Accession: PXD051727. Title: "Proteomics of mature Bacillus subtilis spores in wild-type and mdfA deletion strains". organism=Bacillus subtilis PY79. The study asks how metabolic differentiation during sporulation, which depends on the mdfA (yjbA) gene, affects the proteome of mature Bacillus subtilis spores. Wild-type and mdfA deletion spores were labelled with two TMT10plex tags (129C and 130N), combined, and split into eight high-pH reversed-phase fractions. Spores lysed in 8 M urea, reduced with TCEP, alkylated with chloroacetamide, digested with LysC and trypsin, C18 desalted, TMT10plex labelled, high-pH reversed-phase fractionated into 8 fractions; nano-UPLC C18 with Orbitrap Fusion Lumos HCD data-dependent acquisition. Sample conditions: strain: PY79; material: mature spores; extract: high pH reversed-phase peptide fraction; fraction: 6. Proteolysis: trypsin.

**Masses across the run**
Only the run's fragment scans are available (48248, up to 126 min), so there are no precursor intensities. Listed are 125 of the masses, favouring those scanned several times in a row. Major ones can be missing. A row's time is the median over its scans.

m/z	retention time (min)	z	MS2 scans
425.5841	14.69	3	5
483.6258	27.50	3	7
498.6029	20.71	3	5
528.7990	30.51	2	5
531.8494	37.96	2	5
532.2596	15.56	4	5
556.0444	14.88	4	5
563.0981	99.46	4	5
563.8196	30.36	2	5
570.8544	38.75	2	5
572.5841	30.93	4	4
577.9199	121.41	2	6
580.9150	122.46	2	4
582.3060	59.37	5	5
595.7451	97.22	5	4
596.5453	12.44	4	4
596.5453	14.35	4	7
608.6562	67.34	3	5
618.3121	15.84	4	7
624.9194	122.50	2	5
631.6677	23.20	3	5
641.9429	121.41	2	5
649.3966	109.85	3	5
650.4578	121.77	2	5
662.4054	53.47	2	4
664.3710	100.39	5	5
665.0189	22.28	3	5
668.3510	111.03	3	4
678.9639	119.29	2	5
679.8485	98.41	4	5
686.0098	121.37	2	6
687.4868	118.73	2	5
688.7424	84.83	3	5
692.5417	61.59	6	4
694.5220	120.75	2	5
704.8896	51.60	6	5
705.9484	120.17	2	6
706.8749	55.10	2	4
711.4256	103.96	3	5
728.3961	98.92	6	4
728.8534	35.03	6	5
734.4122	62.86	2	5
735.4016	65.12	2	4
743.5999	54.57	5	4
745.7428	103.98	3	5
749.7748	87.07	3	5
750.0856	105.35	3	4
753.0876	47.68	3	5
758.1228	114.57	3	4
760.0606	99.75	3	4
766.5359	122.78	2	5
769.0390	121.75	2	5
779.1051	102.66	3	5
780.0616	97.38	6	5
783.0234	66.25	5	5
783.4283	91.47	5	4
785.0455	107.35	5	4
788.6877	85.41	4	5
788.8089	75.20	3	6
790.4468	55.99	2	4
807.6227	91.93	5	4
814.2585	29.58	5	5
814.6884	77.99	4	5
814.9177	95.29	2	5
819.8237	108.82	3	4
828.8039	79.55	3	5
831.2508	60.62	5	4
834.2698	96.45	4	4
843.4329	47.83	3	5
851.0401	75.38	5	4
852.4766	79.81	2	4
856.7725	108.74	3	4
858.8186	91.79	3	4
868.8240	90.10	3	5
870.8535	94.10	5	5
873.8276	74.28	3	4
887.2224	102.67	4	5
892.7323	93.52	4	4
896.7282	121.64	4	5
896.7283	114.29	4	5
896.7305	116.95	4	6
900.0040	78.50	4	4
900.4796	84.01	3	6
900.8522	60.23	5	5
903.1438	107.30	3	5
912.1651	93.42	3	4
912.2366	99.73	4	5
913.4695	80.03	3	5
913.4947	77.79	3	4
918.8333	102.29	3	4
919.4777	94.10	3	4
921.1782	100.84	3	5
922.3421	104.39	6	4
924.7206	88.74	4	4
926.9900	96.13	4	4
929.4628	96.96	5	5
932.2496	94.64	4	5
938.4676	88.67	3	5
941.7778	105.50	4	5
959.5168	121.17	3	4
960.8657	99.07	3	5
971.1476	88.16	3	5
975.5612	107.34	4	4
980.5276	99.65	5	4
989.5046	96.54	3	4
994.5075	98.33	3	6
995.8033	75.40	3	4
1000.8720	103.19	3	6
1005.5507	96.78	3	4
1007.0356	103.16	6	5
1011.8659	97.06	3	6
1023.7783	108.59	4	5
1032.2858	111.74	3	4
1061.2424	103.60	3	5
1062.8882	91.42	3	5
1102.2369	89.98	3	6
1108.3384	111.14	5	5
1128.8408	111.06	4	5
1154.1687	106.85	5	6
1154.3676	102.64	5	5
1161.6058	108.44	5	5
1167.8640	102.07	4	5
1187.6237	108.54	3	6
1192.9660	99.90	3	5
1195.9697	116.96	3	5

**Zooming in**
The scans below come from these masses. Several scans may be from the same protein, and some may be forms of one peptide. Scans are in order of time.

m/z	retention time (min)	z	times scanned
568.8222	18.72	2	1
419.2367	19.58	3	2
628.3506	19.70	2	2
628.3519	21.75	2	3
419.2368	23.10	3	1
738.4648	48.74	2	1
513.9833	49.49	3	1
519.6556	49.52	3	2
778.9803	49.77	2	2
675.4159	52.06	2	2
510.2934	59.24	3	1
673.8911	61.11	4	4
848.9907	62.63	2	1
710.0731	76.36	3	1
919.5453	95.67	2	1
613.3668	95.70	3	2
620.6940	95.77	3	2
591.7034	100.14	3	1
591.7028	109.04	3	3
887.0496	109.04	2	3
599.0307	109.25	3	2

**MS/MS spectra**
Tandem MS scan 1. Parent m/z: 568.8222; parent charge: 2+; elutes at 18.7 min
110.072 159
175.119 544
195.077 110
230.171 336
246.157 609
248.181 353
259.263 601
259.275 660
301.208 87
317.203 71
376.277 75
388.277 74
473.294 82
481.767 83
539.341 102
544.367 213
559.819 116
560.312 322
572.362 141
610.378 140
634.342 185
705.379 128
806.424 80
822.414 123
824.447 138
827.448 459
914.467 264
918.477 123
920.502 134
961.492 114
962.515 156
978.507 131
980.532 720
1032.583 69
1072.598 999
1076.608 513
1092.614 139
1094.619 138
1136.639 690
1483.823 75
Suggested sequence: (+229.16)-AFGEATRR - almost certain, 99%
Fragment matches:
175.119,y1+
230.171,whole tag
301.208,b1+
481.767,b7++
559.819,prec-H2O++
560.312,prec-NH3++
634.342,b4+
705.379,b5+
806.424,b6+
1136.639,prec+

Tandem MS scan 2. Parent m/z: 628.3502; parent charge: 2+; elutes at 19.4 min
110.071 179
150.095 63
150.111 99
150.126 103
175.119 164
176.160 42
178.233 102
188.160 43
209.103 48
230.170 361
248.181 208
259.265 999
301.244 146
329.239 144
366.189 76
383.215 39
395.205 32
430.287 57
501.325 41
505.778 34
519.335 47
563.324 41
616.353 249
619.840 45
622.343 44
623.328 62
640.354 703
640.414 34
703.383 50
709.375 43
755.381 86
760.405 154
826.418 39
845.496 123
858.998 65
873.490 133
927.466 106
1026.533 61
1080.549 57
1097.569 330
Suggested sequence: (+229.16)-VTADSGIHAR - almost certain, 99%
Fragment matches:
110.071,imm(H)
175.119,y1+
209.103,internal-HA
230.170,whole tag
301.244,a1+
329.239,b1+
366.189,y3-NH3+
383.215,y3+
395.205,internal-SGIH
430.287,b2+
501.325,b3+
505.778,b8++
616.353,b4+
619.840,prec-NH3++
622.343,y6-H2O+
623.328,y6-NH3+
640.354,y6+
703.383,b5+
755.381,y7+
760.405,b6+
826.418,y8+
845.496,a7+
873.490,b7+
927.466,y9+

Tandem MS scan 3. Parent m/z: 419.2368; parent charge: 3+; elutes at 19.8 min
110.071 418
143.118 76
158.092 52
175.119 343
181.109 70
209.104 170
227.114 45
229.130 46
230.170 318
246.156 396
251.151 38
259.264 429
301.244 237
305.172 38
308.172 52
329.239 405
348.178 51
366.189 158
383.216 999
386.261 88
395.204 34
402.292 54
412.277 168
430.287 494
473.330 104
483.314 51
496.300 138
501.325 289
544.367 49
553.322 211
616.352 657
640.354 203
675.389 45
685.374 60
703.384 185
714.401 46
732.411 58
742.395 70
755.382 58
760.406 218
Same neutral mass as scan 2, at another charge and at about the same time. The peaks in common include that scan's b3+, b4+, b5+, b6+, y1+, y3+, y6+ and y7+.
Suggested sequence: (+229.16)-VTADSGIHAR - almost certain, 99%
Fragment matches:
110.071,imm(H)
158.092,y1-NH3+
175.119,y1+
181.109,internal-HA-CO
209.104,internal-HA
229.130,y2-NH3+
230.170,whole tag
246.156,y2+
251.151,internal-IH
301.244,a1+
308.172,internal-GIH
329.239,b1+
366.189,y3-NH3+
383.216,y3+
395.204,internal-SGIH
402.292,a2+
412.277,b2-H2O+
430.287,b2+
473.330,a3+
483.314,b3-H2O+
496.300,y4+
501.325,b3+
553.322,y5+
616.352,b4+
640.354,y6+
675.389,a5+
685.374,b5-H2O+
703.384,b5+
732.411,a6+
742.395,b6-H2O+
755.382,y7+
760.406,b6+

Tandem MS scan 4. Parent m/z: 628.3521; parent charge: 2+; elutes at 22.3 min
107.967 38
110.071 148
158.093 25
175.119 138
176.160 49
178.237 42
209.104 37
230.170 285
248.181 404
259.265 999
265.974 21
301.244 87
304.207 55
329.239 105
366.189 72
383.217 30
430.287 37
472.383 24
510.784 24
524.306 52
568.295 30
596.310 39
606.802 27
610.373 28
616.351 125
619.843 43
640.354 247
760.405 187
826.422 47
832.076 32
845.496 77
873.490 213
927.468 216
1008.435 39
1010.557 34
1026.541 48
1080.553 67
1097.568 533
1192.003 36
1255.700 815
Same neutral mass as scan 3, at another charge, but 2 min later. Recurring here: that scan's b1+, b2+, b4+, b6+, y1+, y3+ and y6+.
Suggested sequence: (+229.16)-VTADSGIHAR - almost certain, 99%
Fragment matches:
110.071,imm(H)
158.093,y1-NH3+
175.119,y1+
230.170,whole tag
301.244,a1+
329.239,b1+
366.189,y3-NH3+
383.217,y3+
430.287,b2+
616.351,b4+
619.843,prec-NH3++
640.354,y6+
760.405,b6+
826.422,y8+
845.496,a7+
873.490,b7+
927.468,y9+
1010.557,b8+
1255.700,prec+

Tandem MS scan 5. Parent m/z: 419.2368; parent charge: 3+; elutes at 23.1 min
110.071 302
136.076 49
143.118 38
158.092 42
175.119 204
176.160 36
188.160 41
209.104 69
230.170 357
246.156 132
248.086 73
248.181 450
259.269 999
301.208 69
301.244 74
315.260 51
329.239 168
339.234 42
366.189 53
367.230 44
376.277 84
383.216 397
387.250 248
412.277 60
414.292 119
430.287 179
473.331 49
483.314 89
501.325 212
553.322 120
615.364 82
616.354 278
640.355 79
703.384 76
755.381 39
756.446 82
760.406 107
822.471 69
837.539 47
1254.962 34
Same precursor as scan 3, but 3 min later. The peaks in common include that scan's b5+, b6+, y1+, y2+, y3+, y5+, y6+ and y7+.
Suggested sequence: (+229.16)-VTADSGIHAR - almost certain, 99%
Fragment matches:
110.071,imm(H)
158.092,y1-NH3+
175.119,y1+
209.104,internal-HA
230.170,whole tag
246.156,y2+
301.244,a1+
329.239,b1+
366.189,y3-NH3+
383.216,y3+
412.277,b2-H2O+
430.287,b2+
473.331,a3+
483.314,b3-H2O+
501.325,b3+
553.322,y5+
616.354,b4+
640.355,y6+
703.384,b5+
755.381,y7+
760.406,b6+

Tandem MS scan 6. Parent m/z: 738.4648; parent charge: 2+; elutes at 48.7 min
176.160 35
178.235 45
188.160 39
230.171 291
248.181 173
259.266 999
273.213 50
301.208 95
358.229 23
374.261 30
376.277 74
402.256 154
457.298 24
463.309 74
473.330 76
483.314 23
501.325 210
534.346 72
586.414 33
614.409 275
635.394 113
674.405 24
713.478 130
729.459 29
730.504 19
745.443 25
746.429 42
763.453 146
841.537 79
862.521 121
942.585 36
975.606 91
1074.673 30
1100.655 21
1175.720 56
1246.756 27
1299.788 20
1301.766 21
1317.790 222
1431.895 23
Suggested sequence: (+229.16)-ATVLVQTASK(+229.16) - almost certain, 99%
Fragment matches:
230.171,whole tag
273.213,a1+
301.208,b1+
374.261,a2+
376.277,y1+
402.256,b2+
463.309,y2+
473.330,a3+
483.314,b3-H2O+
501.325,b3+
534.346,y3+
586.414,a4+
614.409,b4+
635.394,y4+
713.478,b5+
729.459,prec-H2O++
745.443,y5-H2O+
746.429,y5-NH3+
763.453,y5+
841.537,b6+
862.521,y6+
942.585,b7+
975.606,y7+
1074.673,y8+
1100.655,b9+
1175.720,y9+

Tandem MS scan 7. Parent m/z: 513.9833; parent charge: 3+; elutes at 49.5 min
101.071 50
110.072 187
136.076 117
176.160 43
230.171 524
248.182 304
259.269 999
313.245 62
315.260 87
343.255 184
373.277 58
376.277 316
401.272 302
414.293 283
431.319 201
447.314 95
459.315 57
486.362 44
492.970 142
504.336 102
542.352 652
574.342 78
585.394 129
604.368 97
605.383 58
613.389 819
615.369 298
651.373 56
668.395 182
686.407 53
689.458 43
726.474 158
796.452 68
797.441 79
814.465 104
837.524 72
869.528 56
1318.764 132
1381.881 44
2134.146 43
Suggested sequence: (+229.16)-LAQAIQAQ(-17.03)GAK(+229.16) - more likely than not, 70%
Fragment matches:
101.071,imm(Q)
230.171,whole tag
315.260,a1+
343.255,b1+
376.277,y1+
414.293,b2+
447.314,y2+
504.336,y3+
542.352,b3+
585.394,a4+
613.389,b4+
615.369,y4+
686.407,y5+
726.474,b5+
797.441,y6-NH3+
814.465,y6+

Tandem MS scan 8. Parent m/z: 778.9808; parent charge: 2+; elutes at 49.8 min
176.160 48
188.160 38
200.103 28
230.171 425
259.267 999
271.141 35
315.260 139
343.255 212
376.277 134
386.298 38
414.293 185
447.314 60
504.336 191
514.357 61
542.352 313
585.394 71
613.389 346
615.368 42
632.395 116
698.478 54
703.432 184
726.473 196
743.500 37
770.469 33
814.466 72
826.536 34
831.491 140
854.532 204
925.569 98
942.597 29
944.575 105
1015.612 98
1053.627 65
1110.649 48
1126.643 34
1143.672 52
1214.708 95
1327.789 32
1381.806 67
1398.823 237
Suggested sequence: (+229.16)-LAQAIQAQGAK(+229.16) - almost certain, 99%
Fragment matches:
200.103,internal-AQ
230.171,whole tag
271.141,internal-AQA
315.260,a1+
343.255,b1+
376.277,y1+
386.298,a2+
414.293,b2+
447.314,y2+
504.336,y3+
514.357,a3+
542.352,b3+
585.394,a4+
613.389,b4+
615.368,y4-NH3+
632.395,y4+
698.478,a5+
703.432,y5+
726.473,b5+
770.469,prec-NH3++
814.466,y6-NH3+
826.536,a6+
831.491,y6+
854.532,b6+
925.569,b7+
944.575,y7+
1015.612,y8+
1053.627,b8+
1110.649,b9+
1126.643,y9-NH3+
1143.672,y9+
1214.708,y10+

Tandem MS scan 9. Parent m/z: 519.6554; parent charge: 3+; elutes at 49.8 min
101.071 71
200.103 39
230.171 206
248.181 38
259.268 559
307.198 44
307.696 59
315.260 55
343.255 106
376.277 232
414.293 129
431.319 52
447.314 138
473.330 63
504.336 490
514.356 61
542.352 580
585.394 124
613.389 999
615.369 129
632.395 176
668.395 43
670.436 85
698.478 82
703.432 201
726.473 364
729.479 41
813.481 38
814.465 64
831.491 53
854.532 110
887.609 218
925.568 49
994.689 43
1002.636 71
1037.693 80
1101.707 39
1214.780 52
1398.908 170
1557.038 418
The same neutral mass as scan 8, in a different charge state and at about the same time. Recurring here: scan 8's b6+, b7+, y1+, y2+, y3+, y4+, y5+ and y6+.
Suggested sequence: (+229.16)-LAQAIQAQGAK(+229.16) - almost certain, 99%
Fragment matches:
101.071,imm(Q)
200.103,internal-AQ
230.171,whole tag
315.260,a1+
343.255,b1+
376.277,y1+
414.293,b2+
447.314,y2+
504.336,y3+
514.356,a3+
542.352,b3+
585.394,a4+
613.389,b4+
615.369,y4-NH3+
632.395,y4+
698.478,a5+
703.432,y5+
726.473,b5+
814.465,y6-NH3+
831.491,y6+
854.532,b6+
925.568,b7+

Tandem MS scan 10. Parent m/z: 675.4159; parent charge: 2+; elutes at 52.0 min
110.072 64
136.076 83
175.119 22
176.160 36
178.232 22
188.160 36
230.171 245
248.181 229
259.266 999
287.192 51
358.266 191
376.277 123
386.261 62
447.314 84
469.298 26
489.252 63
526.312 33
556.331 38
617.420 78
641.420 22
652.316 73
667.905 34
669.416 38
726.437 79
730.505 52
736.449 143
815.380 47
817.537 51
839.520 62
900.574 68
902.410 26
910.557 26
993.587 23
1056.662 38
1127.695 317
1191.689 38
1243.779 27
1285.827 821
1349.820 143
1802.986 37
Suggested sequence: (+229.16)-GVM(+15.99)SLGIAK(+229.16) - highly likely, 90%
Fragment matches:
230.171,whole tag
287.192,b1+
358.266,a2+
376.277,y1+
386.261,b2+
447.314,y2+
469.298,b3-CH4SO+
556.331,b4-CH4SO+
617.420,y4+
669.416,b5-CH4SO+
726.437,b6-CH4SO+
730.505,y5+
817.537,y6+
839.520,b7-CH4SO+
900.574,y7-CH4SO+
910.557,b8-CH4SO+
1349.820,prec+

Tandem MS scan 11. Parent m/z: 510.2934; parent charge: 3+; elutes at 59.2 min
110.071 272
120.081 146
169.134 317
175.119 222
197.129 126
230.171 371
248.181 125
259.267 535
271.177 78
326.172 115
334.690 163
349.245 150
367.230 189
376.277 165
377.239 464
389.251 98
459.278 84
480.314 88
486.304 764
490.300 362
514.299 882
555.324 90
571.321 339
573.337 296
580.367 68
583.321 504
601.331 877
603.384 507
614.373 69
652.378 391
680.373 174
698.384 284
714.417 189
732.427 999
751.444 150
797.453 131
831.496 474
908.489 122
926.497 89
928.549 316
Suggested sequence: (+229.16)-FHSPVELTTIR - almost certain, 99%
Fragment matches:
110.071,imm(H)
120.081,imm(F)
169.134,internal-PV-CO
175.119,y1+
197.129,internal-PV
230.171,whole tag
271.177,y2-NH3+
326.172,internal-PVE
349.245,a1+
377.239,b1+
389.251,y3+
486.304,a2+
490.300,y4+
514.299,b2+
573.337,a3+
583.321,b3-H2O+
601.331,b3+
603.384,y5+
680.373,b4-H2O+
698.384,b4+
714.417,y6-H2O+
732.427,y6+
797.453,b5+
831.496,y7+
908.489,b6-H2O+
926.497,b6+
928.549,y8+

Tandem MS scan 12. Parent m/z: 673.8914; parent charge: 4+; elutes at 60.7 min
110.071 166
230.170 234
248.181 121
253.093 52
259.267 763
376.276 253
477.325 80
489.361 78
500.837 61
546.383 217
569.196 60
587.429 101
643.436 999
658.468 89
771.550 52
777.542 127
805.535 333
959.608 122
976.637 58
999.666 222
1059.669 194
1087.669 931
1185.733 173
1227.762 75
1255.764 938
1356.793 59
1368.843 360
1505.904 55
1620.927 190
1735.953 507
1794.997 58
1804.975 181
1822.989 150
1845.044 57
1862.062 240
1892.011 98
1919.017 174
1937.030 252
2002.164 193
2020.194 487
Suggested sequence: (+229.16)-K(+229.16)AFPGQPAIHDDSNIPGLK(+229.16) - almost certain, 99%
Fragment matches:
110.071,imm(H)
230.170,whole tag
253.093,internal-HD
376.276,y1+
489.361,y2+
546.383,y3+
587.429,b1+
643.436,y4+
658.468,b2+
777.542,a3+
805.535,b3+
959.608,b5+
1059.669,a6+
1087.669,b6+
1227.762,a8+
1255.764,b8+
1368.843,b9+
1505.904,b10+
1620.927,b11+
1735.953,b12+
1794.997,a13+
1804.975,b13-H2O+
1822.989,b13+
1919.017,b14-H2O+
1937.030,b14+

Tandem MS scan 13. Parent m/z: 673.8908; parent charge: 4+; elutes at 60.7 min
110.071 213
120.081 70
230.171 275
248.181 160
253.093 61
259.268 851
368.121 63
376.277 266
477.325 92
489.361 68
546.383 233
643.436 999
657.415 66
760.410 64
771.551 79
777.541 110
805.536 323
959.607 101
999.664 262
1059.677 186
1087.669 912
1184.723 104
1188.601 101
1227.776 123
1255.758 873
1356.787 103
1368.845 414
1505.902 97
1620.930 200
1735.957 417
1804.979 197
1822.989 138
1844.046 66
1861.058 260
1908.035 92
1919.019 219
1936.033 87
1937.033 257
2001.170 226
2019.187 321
The same precursor as scan 12 and at about the same time. Shared peaks include scan 12's b11+, b12+, b13+, b14+, y1+, y2+, y3+ and y4+.
Suggested sequence: (+229.16)-K(+229.16)AFPGQPAIHDDSNIPGLK(+229.16) - almost certain, 99%
Fragment matches:
110.071,imm(H)
120.081,imm(F)
230.171,whole tag
253.093,internal-HD
368.121,internal-HDD
376.277,y1+
489.361,y2+
546.383,y3+
643.436,y4+
777.541,a3+
805.536,b3+
959.607,b5+
1059.677,a6+
1087.669,b6+
1184.723,b7+
1255.758,b8+
1368.845,b9+
1505.902,b10+
1620.930,b11+
1735.957,b12+
1804.979,b13-H2O+
1822.989,b13+
1919.019,b14-H2O+
1937.033,b14+

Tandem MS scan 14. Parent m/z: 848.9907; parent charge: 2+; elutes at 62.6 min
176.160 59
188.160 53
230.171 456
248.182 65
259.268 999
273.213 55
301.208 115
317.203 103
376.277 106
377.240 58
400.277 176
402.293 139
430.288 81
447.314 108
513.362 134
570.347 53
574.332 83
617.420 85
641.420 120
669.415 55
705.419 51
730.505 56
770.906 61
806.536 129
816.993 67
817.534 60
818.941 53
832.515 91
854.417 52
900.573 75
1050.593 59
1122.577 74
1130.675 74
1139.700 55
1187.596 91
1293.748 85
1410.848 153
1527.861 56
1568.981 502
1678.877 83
Relative to scan 10, the neutral mass is about 347.15 Da heavier. The peaks in common include scan 10's y1+, y2+, y4+, y5+ and y6+.
Suggested sequence: (+229.16)-SIM(+15.99)GVM(+15.99)SLGIAK(+229.16) - highly likely, 90%
Fragment matches:
230.171,whole tag
317.203,b1+
376.277,y1+
402.293,a2+
430.288,b2+
447.314,y2+
570.347,b4-CH4SO+
617.420,y4+
669.415,b5-CH4SO+
730.505,y5+
816.993,prec-CH4SO++
817.534,y6+
900.573,y7-CH4SO+

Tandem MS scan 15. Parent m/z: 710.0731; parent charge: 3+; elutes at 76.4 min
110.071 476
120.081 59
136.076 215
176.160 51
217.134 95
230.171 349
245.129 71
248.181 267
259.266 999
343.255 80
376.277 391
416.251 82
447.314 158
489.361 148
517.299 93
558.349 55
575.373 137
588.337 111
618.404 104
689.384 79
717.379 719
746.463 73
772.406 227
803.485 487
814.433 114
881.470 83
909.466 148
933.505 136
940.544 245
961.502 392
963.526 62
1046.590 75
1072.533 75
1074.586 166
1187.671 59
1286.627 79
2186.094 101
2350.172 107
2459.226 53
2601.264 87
Suggested sequence: (+229.16)-WTAEPFILHGQEIK(+229.16) picked at isotope +1 - almost certain, 99%
Fragment matches:
110.071,imm(H)
120.081,imm(F)
217.134,internal-PF-CO
230.171,whole tag
245.129,internal-PF
376.277,y1+
416.251,b1+
489.361,y2+
517.299,b2+
588.337,b3+
618.404,y3+
689.384,a4+
717.379,b4+
746.463,y4+
803.485,y5+
814.433,b5+
933.505,a6+
940.544,y6+
961.502,b6+
1046.590,a7+
1074.586,b7+
1187.671,b8+

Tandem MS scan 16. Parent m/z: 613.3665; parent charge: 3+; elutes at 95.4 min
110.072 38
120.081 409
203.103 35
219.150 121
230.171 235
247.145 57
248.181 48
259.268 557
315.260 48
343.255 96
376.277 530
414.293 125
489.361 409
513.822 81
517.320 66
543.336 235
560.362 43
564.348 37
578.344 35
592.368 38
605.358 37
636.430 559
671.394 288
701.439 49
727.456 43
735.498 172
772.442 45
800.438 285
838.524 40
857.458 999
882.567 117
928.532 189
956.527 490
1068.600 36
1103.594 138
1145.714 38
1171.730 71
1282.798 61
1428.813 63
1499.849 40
Suggested sequence: (+229.16)-IAEQEGVFVFLK(+229.16) - almost certain, 99%
Fragment matches:
120.081,imm(F)
219.150,internal-VF-CO
230.171,whole tag
247.145,internal-VF
315.260,a1+
343.255,b1+
376.277,y1+
414.293,b2+
489.361,y2+
543.336,b3+
636.430,y3+
671.394,b4+
735.498,y4+
772.442,a5+
800.438,b5+
857.458,b6+
882.567,y5+
928.532,a7+
956.527,b7+
1103.594,b8+

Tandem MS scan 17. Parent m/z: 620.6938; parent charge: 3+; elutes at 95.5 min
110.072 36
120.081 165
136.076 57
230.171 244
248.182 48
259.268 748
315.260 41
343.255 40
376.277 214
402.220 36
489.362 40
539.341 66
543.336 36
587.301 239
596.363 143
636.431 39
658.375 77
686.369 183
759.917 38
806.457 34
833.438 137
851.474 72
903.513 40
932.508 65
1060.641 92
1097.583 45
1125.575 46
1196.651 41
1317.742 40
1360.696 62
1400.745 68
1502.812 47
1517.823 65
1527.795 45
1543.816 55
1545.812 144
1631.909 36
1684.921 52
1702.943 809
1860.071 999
Suggested sequence: (+229.16)-IAEQEGVFVFLK(+229.16), carrying a sodium ion in place of a proton (+21.982 Da) at an undetermined site - about even, 40%
Fragment matches:
120.081,imm(F)
230.171,whole tag
315.260,a1+
343.255,b1+
376.277,y1+
489.362,y2+
543.336,b3+
636.431,y3+
1097.583,a8+
1125.575,b8+
1317.742,y9+
1517.823,y11+
1860.071,prec+

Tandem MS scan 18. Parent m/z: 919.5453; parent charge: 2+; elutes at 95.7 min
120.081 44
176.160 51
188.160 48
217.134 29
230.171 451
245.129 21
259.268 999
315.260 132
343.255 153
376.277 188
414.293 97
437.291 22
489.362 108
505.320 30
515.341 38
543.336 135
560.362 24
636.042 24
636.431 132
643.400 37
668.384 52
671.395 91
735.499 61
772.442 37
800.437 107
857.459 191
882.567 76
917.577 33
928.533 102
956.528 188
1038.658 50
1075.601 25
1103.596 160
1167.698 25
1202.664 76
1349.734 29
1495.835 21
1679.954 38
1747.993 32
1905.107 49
The same neutral mass as scan 16, at another charge and at about the same time. Shared peaks include scan 16's b6+, b7+, b8+, y1+, y2+, y3+, y4+ and y5+.
Suggested sequence: (+229.16)-IAEQEGVFVFLK(+229.16) - almost certain, 99%
Fragment matches:
120.081,imm(F)
230.171,whole tag
315.260,a1+
343.255,b1+
376.277,y1+
414.293,b2+
489.362,y2+
515.341,a3+
543.336,b3+
636.431,y3+
643.400,a4+
671.395,b4+
735.499,y4+
772.442,a5+
800.437,b5+
857.459,b6+
882.567,y5+
928.533,a7+
956.528,b7+
1038.658,y7+
1075.601,a8+
1103.596,b8+
1167.698,y8+
1202.664,b9+
1349.734,b10+
1495.835,y11+

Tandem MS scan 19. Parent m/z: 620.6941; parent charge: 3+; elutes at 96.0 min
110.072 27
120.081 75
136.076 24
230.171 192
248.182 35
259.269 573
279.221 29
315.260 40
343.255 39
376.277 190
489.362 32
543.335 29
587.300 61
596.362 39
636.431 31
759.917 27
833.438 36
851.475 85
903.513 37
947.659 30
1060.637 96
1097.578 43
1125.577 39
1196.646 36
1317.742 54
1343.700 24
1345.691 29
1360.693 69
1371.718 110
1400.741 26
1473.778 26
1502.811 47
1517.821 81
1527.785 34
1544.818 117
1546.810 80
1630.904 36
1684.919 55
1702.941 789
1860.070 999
Compared with scan 16, this peptide measures about 21.98 Da heavier. Recurring here: scan 16's b1+, b3+, y1+, y2+ and y3+. Moved by the same mass: scan 16's b8+ to 1125.577.
Suggested sequence: (+229.16)-IAEQEGVFVFLK(+229.16) plus a sodium ion in place of a proton (+21.982 Da), site not determined - highly likely, 90%
Fragment matches:
120.081,imm(F)
230.171,whole tag
315.260,a1+
343.255,b1+
376.277,y1+
489.362,y2+
543.335,b3+
636.431,y3+
1097.578,a8+
1125.577,b8+
1317.742,y9+
1371.718,b10+
1517.821,y11+
1860.070,prec+

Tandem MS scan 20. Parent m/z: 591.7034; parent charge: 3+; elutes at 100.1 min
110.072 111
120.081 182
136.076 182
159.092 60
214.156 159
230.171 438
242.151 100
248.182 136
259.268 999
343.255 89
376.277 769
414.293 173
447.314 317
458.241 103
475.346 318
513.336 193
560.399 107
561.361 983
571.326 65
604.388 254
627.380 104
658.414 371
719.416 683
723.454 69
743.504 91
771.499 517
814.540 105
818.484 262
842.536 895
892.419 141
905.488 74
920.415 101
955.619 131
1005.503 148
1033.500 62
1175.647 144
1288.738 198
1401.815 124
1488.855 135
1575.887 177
Suggested sequence: (+229.16)-LAFPLAIVDEVK(+229.16) - almost certain, 99%
Fragment matches:
120.081,imm(F)
230.171,whole tag
343.255,b1+
376.277,y1+
414.293,b2+
475.346,y2+
561.361,b3+
604.388,y3+
658.414,b4+
719.416,y4+
743.504,a5+
771.499,b5+
814.540,a6+
818.484,y5+
842.536,b6+
955.619,b7+

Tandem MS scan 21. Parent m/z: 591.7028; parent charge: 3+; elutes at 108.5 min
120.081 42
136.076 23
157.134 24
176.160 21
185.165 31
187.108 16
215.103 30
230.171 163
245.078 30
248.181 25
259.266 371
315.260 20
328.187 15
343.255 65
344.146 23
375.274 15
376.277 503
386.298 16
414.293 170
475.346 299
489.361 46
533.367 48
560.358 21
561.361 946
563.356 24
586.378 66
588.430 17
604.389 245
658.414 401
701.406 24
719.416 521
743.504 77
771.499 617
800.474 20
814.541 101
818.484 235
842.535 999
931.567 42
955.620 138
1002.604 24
The same precursor as scan 20, but 8 min later. The peaks in common include that scan's b5+, b6+, b7+, y1+, y2+, y3+, y4+ and y5+.
Suggested sequence: (+229.16)-LAFPLAIVDEVK(+229.16) - almost certain, 99%
Fragment matches:
120.081,imm(F)
187.108,internal-VD-CO
215.103,internal-VD
230.171,whole tag
245.078,internal-DE
315.260,a1+
328.187,internal-IVD
343.255,b1+
344.146,internal-VDE
376.277,y1+
386.298,a2+
414.293,b2+
475.346,y2+
533.367,a3+
561.361,b3+
586.378,y3-H2O+
604.389,y3+
658.414,b4+
701.406,y4-H2O+
719.416,y4+
743.504,a5+
771.499,b5+
800.474,y5-H2O+
814.541,a6+
818.484,y5+
842.535,b6+
931.567,y6+
955.620,b7+
1002.604,y7+

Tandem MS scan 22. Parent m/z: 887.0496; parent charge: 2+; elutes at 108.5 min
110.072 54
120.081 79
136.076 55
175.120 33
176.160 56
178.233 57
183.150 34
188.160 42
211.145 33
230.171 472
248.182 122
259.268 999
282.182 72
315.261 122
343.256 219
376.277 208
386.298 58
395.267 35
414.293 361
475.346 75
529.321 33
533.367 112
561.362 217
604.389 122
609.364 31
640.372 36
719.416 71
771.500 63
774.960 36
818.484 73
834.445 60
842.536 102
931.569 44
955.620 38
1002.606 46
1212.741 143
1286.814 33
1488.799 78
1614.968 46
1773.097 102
Same neutral mass as scan 21, at another charge and at about the same time. The peaks in common include scan 21's b7+, y1+, y2+, y3+, y4+, y5+, y6+ and y7+.
Suggested sequence: (+229.16)-LAFPLAIVDEVK(+229.16) - almost certain, 99%
Fragment matches:
120.081,imm(F)
183.150,internal-PL-CO
211.145,internal-PL
230.171,whole tag
282.182,internal-PLA
315.261,a1+
343.256,b1+
376.277,y1+
386.298,a2+
395.267,internal-PLAI
414.293,b2+
475.346,y2+
533.367,a3+
561.362,b3+
604.389,y3+
609.364,internal-PLAIVD
719.416,y4+
771.500,b5+
818.484,y5+
842.536,b6+
931.569,y6+
955.620,b7+
1002.606,y7+
1212.741,y9+
1773.097,prec+

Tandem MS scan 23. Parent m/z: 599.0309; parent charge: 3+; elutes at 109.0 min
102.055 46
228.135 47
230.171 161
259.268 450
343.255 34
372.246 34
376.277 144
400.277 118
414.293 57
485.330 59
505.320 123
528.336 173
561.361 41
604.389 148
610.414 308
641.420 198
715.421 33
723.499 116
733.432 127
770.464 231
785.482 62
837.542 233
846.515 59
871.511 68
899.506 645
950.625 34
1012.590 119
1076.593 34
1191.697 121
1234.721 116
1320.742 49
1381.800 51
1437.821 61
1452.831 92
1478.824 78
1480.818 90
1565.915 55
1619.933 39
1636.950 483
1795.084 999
Suggested sequence: (+229.16)-LAFPLAIVDEVK(+229.16) + a sodium ion in place of a proton (+21.982 Da) (site open) - about even, 40%
Fragment matches:
102.055,imm(E)
230.171,whole tag
343.255,b1+
376.277,y1+
414.293,b2+
561.361,b3+
604.389,y3+
1191.697,b9+
1234.721,y9+
1320.742,b10+
1381.800,y10+
1452.831,y11+
1795.084,prec+

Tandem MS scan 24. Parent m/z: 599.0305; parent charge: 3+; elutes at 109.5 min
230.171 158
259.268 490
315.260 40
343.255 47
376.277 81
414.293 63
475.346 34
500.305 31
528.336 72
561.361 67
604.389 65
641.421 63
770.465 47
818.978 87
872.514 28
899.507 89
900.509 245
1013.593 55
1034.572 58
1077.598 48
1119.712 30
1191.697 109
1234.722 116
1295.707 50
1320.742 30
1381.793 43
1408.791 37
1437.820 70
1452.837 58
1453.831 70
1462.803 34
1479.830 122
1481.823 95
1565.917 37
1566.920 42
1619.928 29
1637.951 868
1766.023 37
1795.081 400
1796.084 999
Suggested sequence: (+229.16)-LAFPLAIVDEVK(+229.16), carrying a sodium ion in place of a proton (+21.982 Da) at an undetermined site - about even, 40%
Fragment matches:
230.171,whole tag
315.260,a1+
343.255,b1+
376.277,y1+
414.293,b2+
475.346,y2+
561.361,b3+
604.389,y3+
1191.697,b9+
1234.722,y9+
1320.742,b10+
1381.793,y10+
1452.837,y11+
1453.831,y11+ isotope
1795.081,prec+

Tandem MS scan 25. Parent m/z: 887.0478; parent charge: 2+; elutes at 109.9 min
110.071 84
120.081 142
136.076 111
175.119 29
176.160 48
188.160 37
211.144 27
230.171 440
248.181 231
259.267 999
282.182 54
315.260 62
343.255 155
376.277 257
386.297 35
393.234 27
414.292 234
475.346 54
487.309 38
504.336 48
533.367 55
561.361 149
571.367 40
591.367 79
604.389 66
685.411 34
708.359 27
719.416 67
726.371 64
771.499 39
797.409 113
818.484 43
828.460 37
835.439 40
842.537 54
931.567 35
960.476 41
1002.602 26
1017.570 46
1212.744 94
Same precursor as scan 22. The peaks in common include scan 22's y1+, y2+, y3+, y4+, y5+, y6+, y7+ and y9+.
Suggested sequence: (+229.16)-LAFPLAIVDEVK(+229.16) - almost certain, 99%
Fragment matches:
120.081,imm(F)
230.171,whole tag
282.182,internal-PLA
315.260,a1+
343.255,b1+
376.277,y1+
386.297,a2+
414.292,b2+
475.346,y2+
533.367,a3+
561.361,b3+
604.389,y3+
719.416,y4+
771.499,b5+
818.484,y5+
842.537,b6+
931.567,y6+
1002.602,y7+
1212.744,y9+

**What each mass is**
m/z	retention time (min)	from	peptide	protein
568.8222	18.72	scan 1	(+229.16)-AFGEATRR	yqiG
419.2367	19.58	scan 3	(+229.16)-VTADSGIHAR	ptsH
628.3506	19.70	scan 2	(+229.16)-VTADSGIHAR	ptsH
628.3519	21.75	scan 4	(+229.16)-VTADSGIHAR	ptsH
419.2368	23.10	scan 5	(+229.16)-VTADSGIHAR	ptsH
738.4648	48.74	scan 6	(+229.16)-ATVLVQTASK(+229.16)	ptsH
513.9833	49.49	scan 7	(+229.16)-LAQAIQAQ(-17.03)GAK(+229.16) (uncertain)	yqiG, if the peptide is right
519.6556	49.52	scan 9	(+229.16)-LAQAIQAQGAK(+229.16)	yqiG
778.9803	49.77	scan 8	(+229.16)-LAQAIQAQGAK(+229.16)	yqiG
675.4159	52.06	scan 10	(+229.16)-GVM(+15.99)SLGIAK(+229.16)	ptsH
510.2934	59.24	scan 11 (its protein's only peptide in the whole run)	(+229.16)-FHSPVELTTIR	cypA (rests on one peptide)
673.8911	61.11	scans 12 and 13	(+229.16)-K(+229.16)AFPGQPAIHDDSNIPGLK(+229.16)	yqiG
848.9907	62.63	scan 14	(+229.16)-SIM(+15.99)GVM(+15.99)SLGIAK(+229.16)	ptsH
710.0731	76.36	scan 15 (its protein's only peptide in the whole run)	(+229.16)-WTAEPFILHGQEIK(+229.16) picked at isotope +1	cypA (rests on one peptide)
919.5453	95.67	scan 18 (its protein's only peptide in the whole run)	(+229.16)-IAEQEGVFVFLK(+229.16)	brxC (rests on one peptide)
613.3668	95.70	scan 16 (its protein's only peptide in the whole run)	(+229.16)-IAEQEGVFVFLK(+229.16)	brxC (rests on one peptide)
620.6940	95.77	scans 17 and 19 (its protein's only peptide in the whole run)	(+229.16)-IAEQEGVFVFLK(+229.16) with a sodium ion in place of a proton (+21.982 Da) (unlocalised)	brxC (rests on one peptide)
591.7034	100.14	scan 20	(+229.16)-LAFPLAIVDEVK(+229.16)	yqiG
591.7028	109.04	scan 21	(+229.16)-LAFPLAIVDEVK(+229.16)	yqiG
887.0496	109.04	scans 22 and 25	(+229.16)-LAFPLAIVDEVK(+229.16)	yqiG
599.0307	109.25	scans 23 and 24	(+229.16)-LAFPLAIVDEVK(+229.16) with a sodium ion in place of a proton (+21.982 Da); the site is not settled (only a guess)	yqiG, if the peptide is right

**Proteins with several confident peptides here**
- Scans 1, 8, 9, 12, 13, 20, 21, 22 and 25: 4 peptides of Probable NADH-dependent flavin oxidoreductase YqiG (yqiG, P54524). These scans cover residues 70-88, 90-100, 150-157 and 199-210 of its 372 residues. Scans 7, 23 and 24 may belong here too.
- Scans 2, 3, 4, 5, 6, 10 and 14: 4 peptides of Phosphocarrier protein HPr (ptsH, P08877). These scans cover residues 8-17, 19-28 and 46-57 of its 88 residues.
- Scans 11 and 15: 2 peptides of Cytochrome P450 (cypA, O08469). These scans cover residues 291-315 of its 410 residues.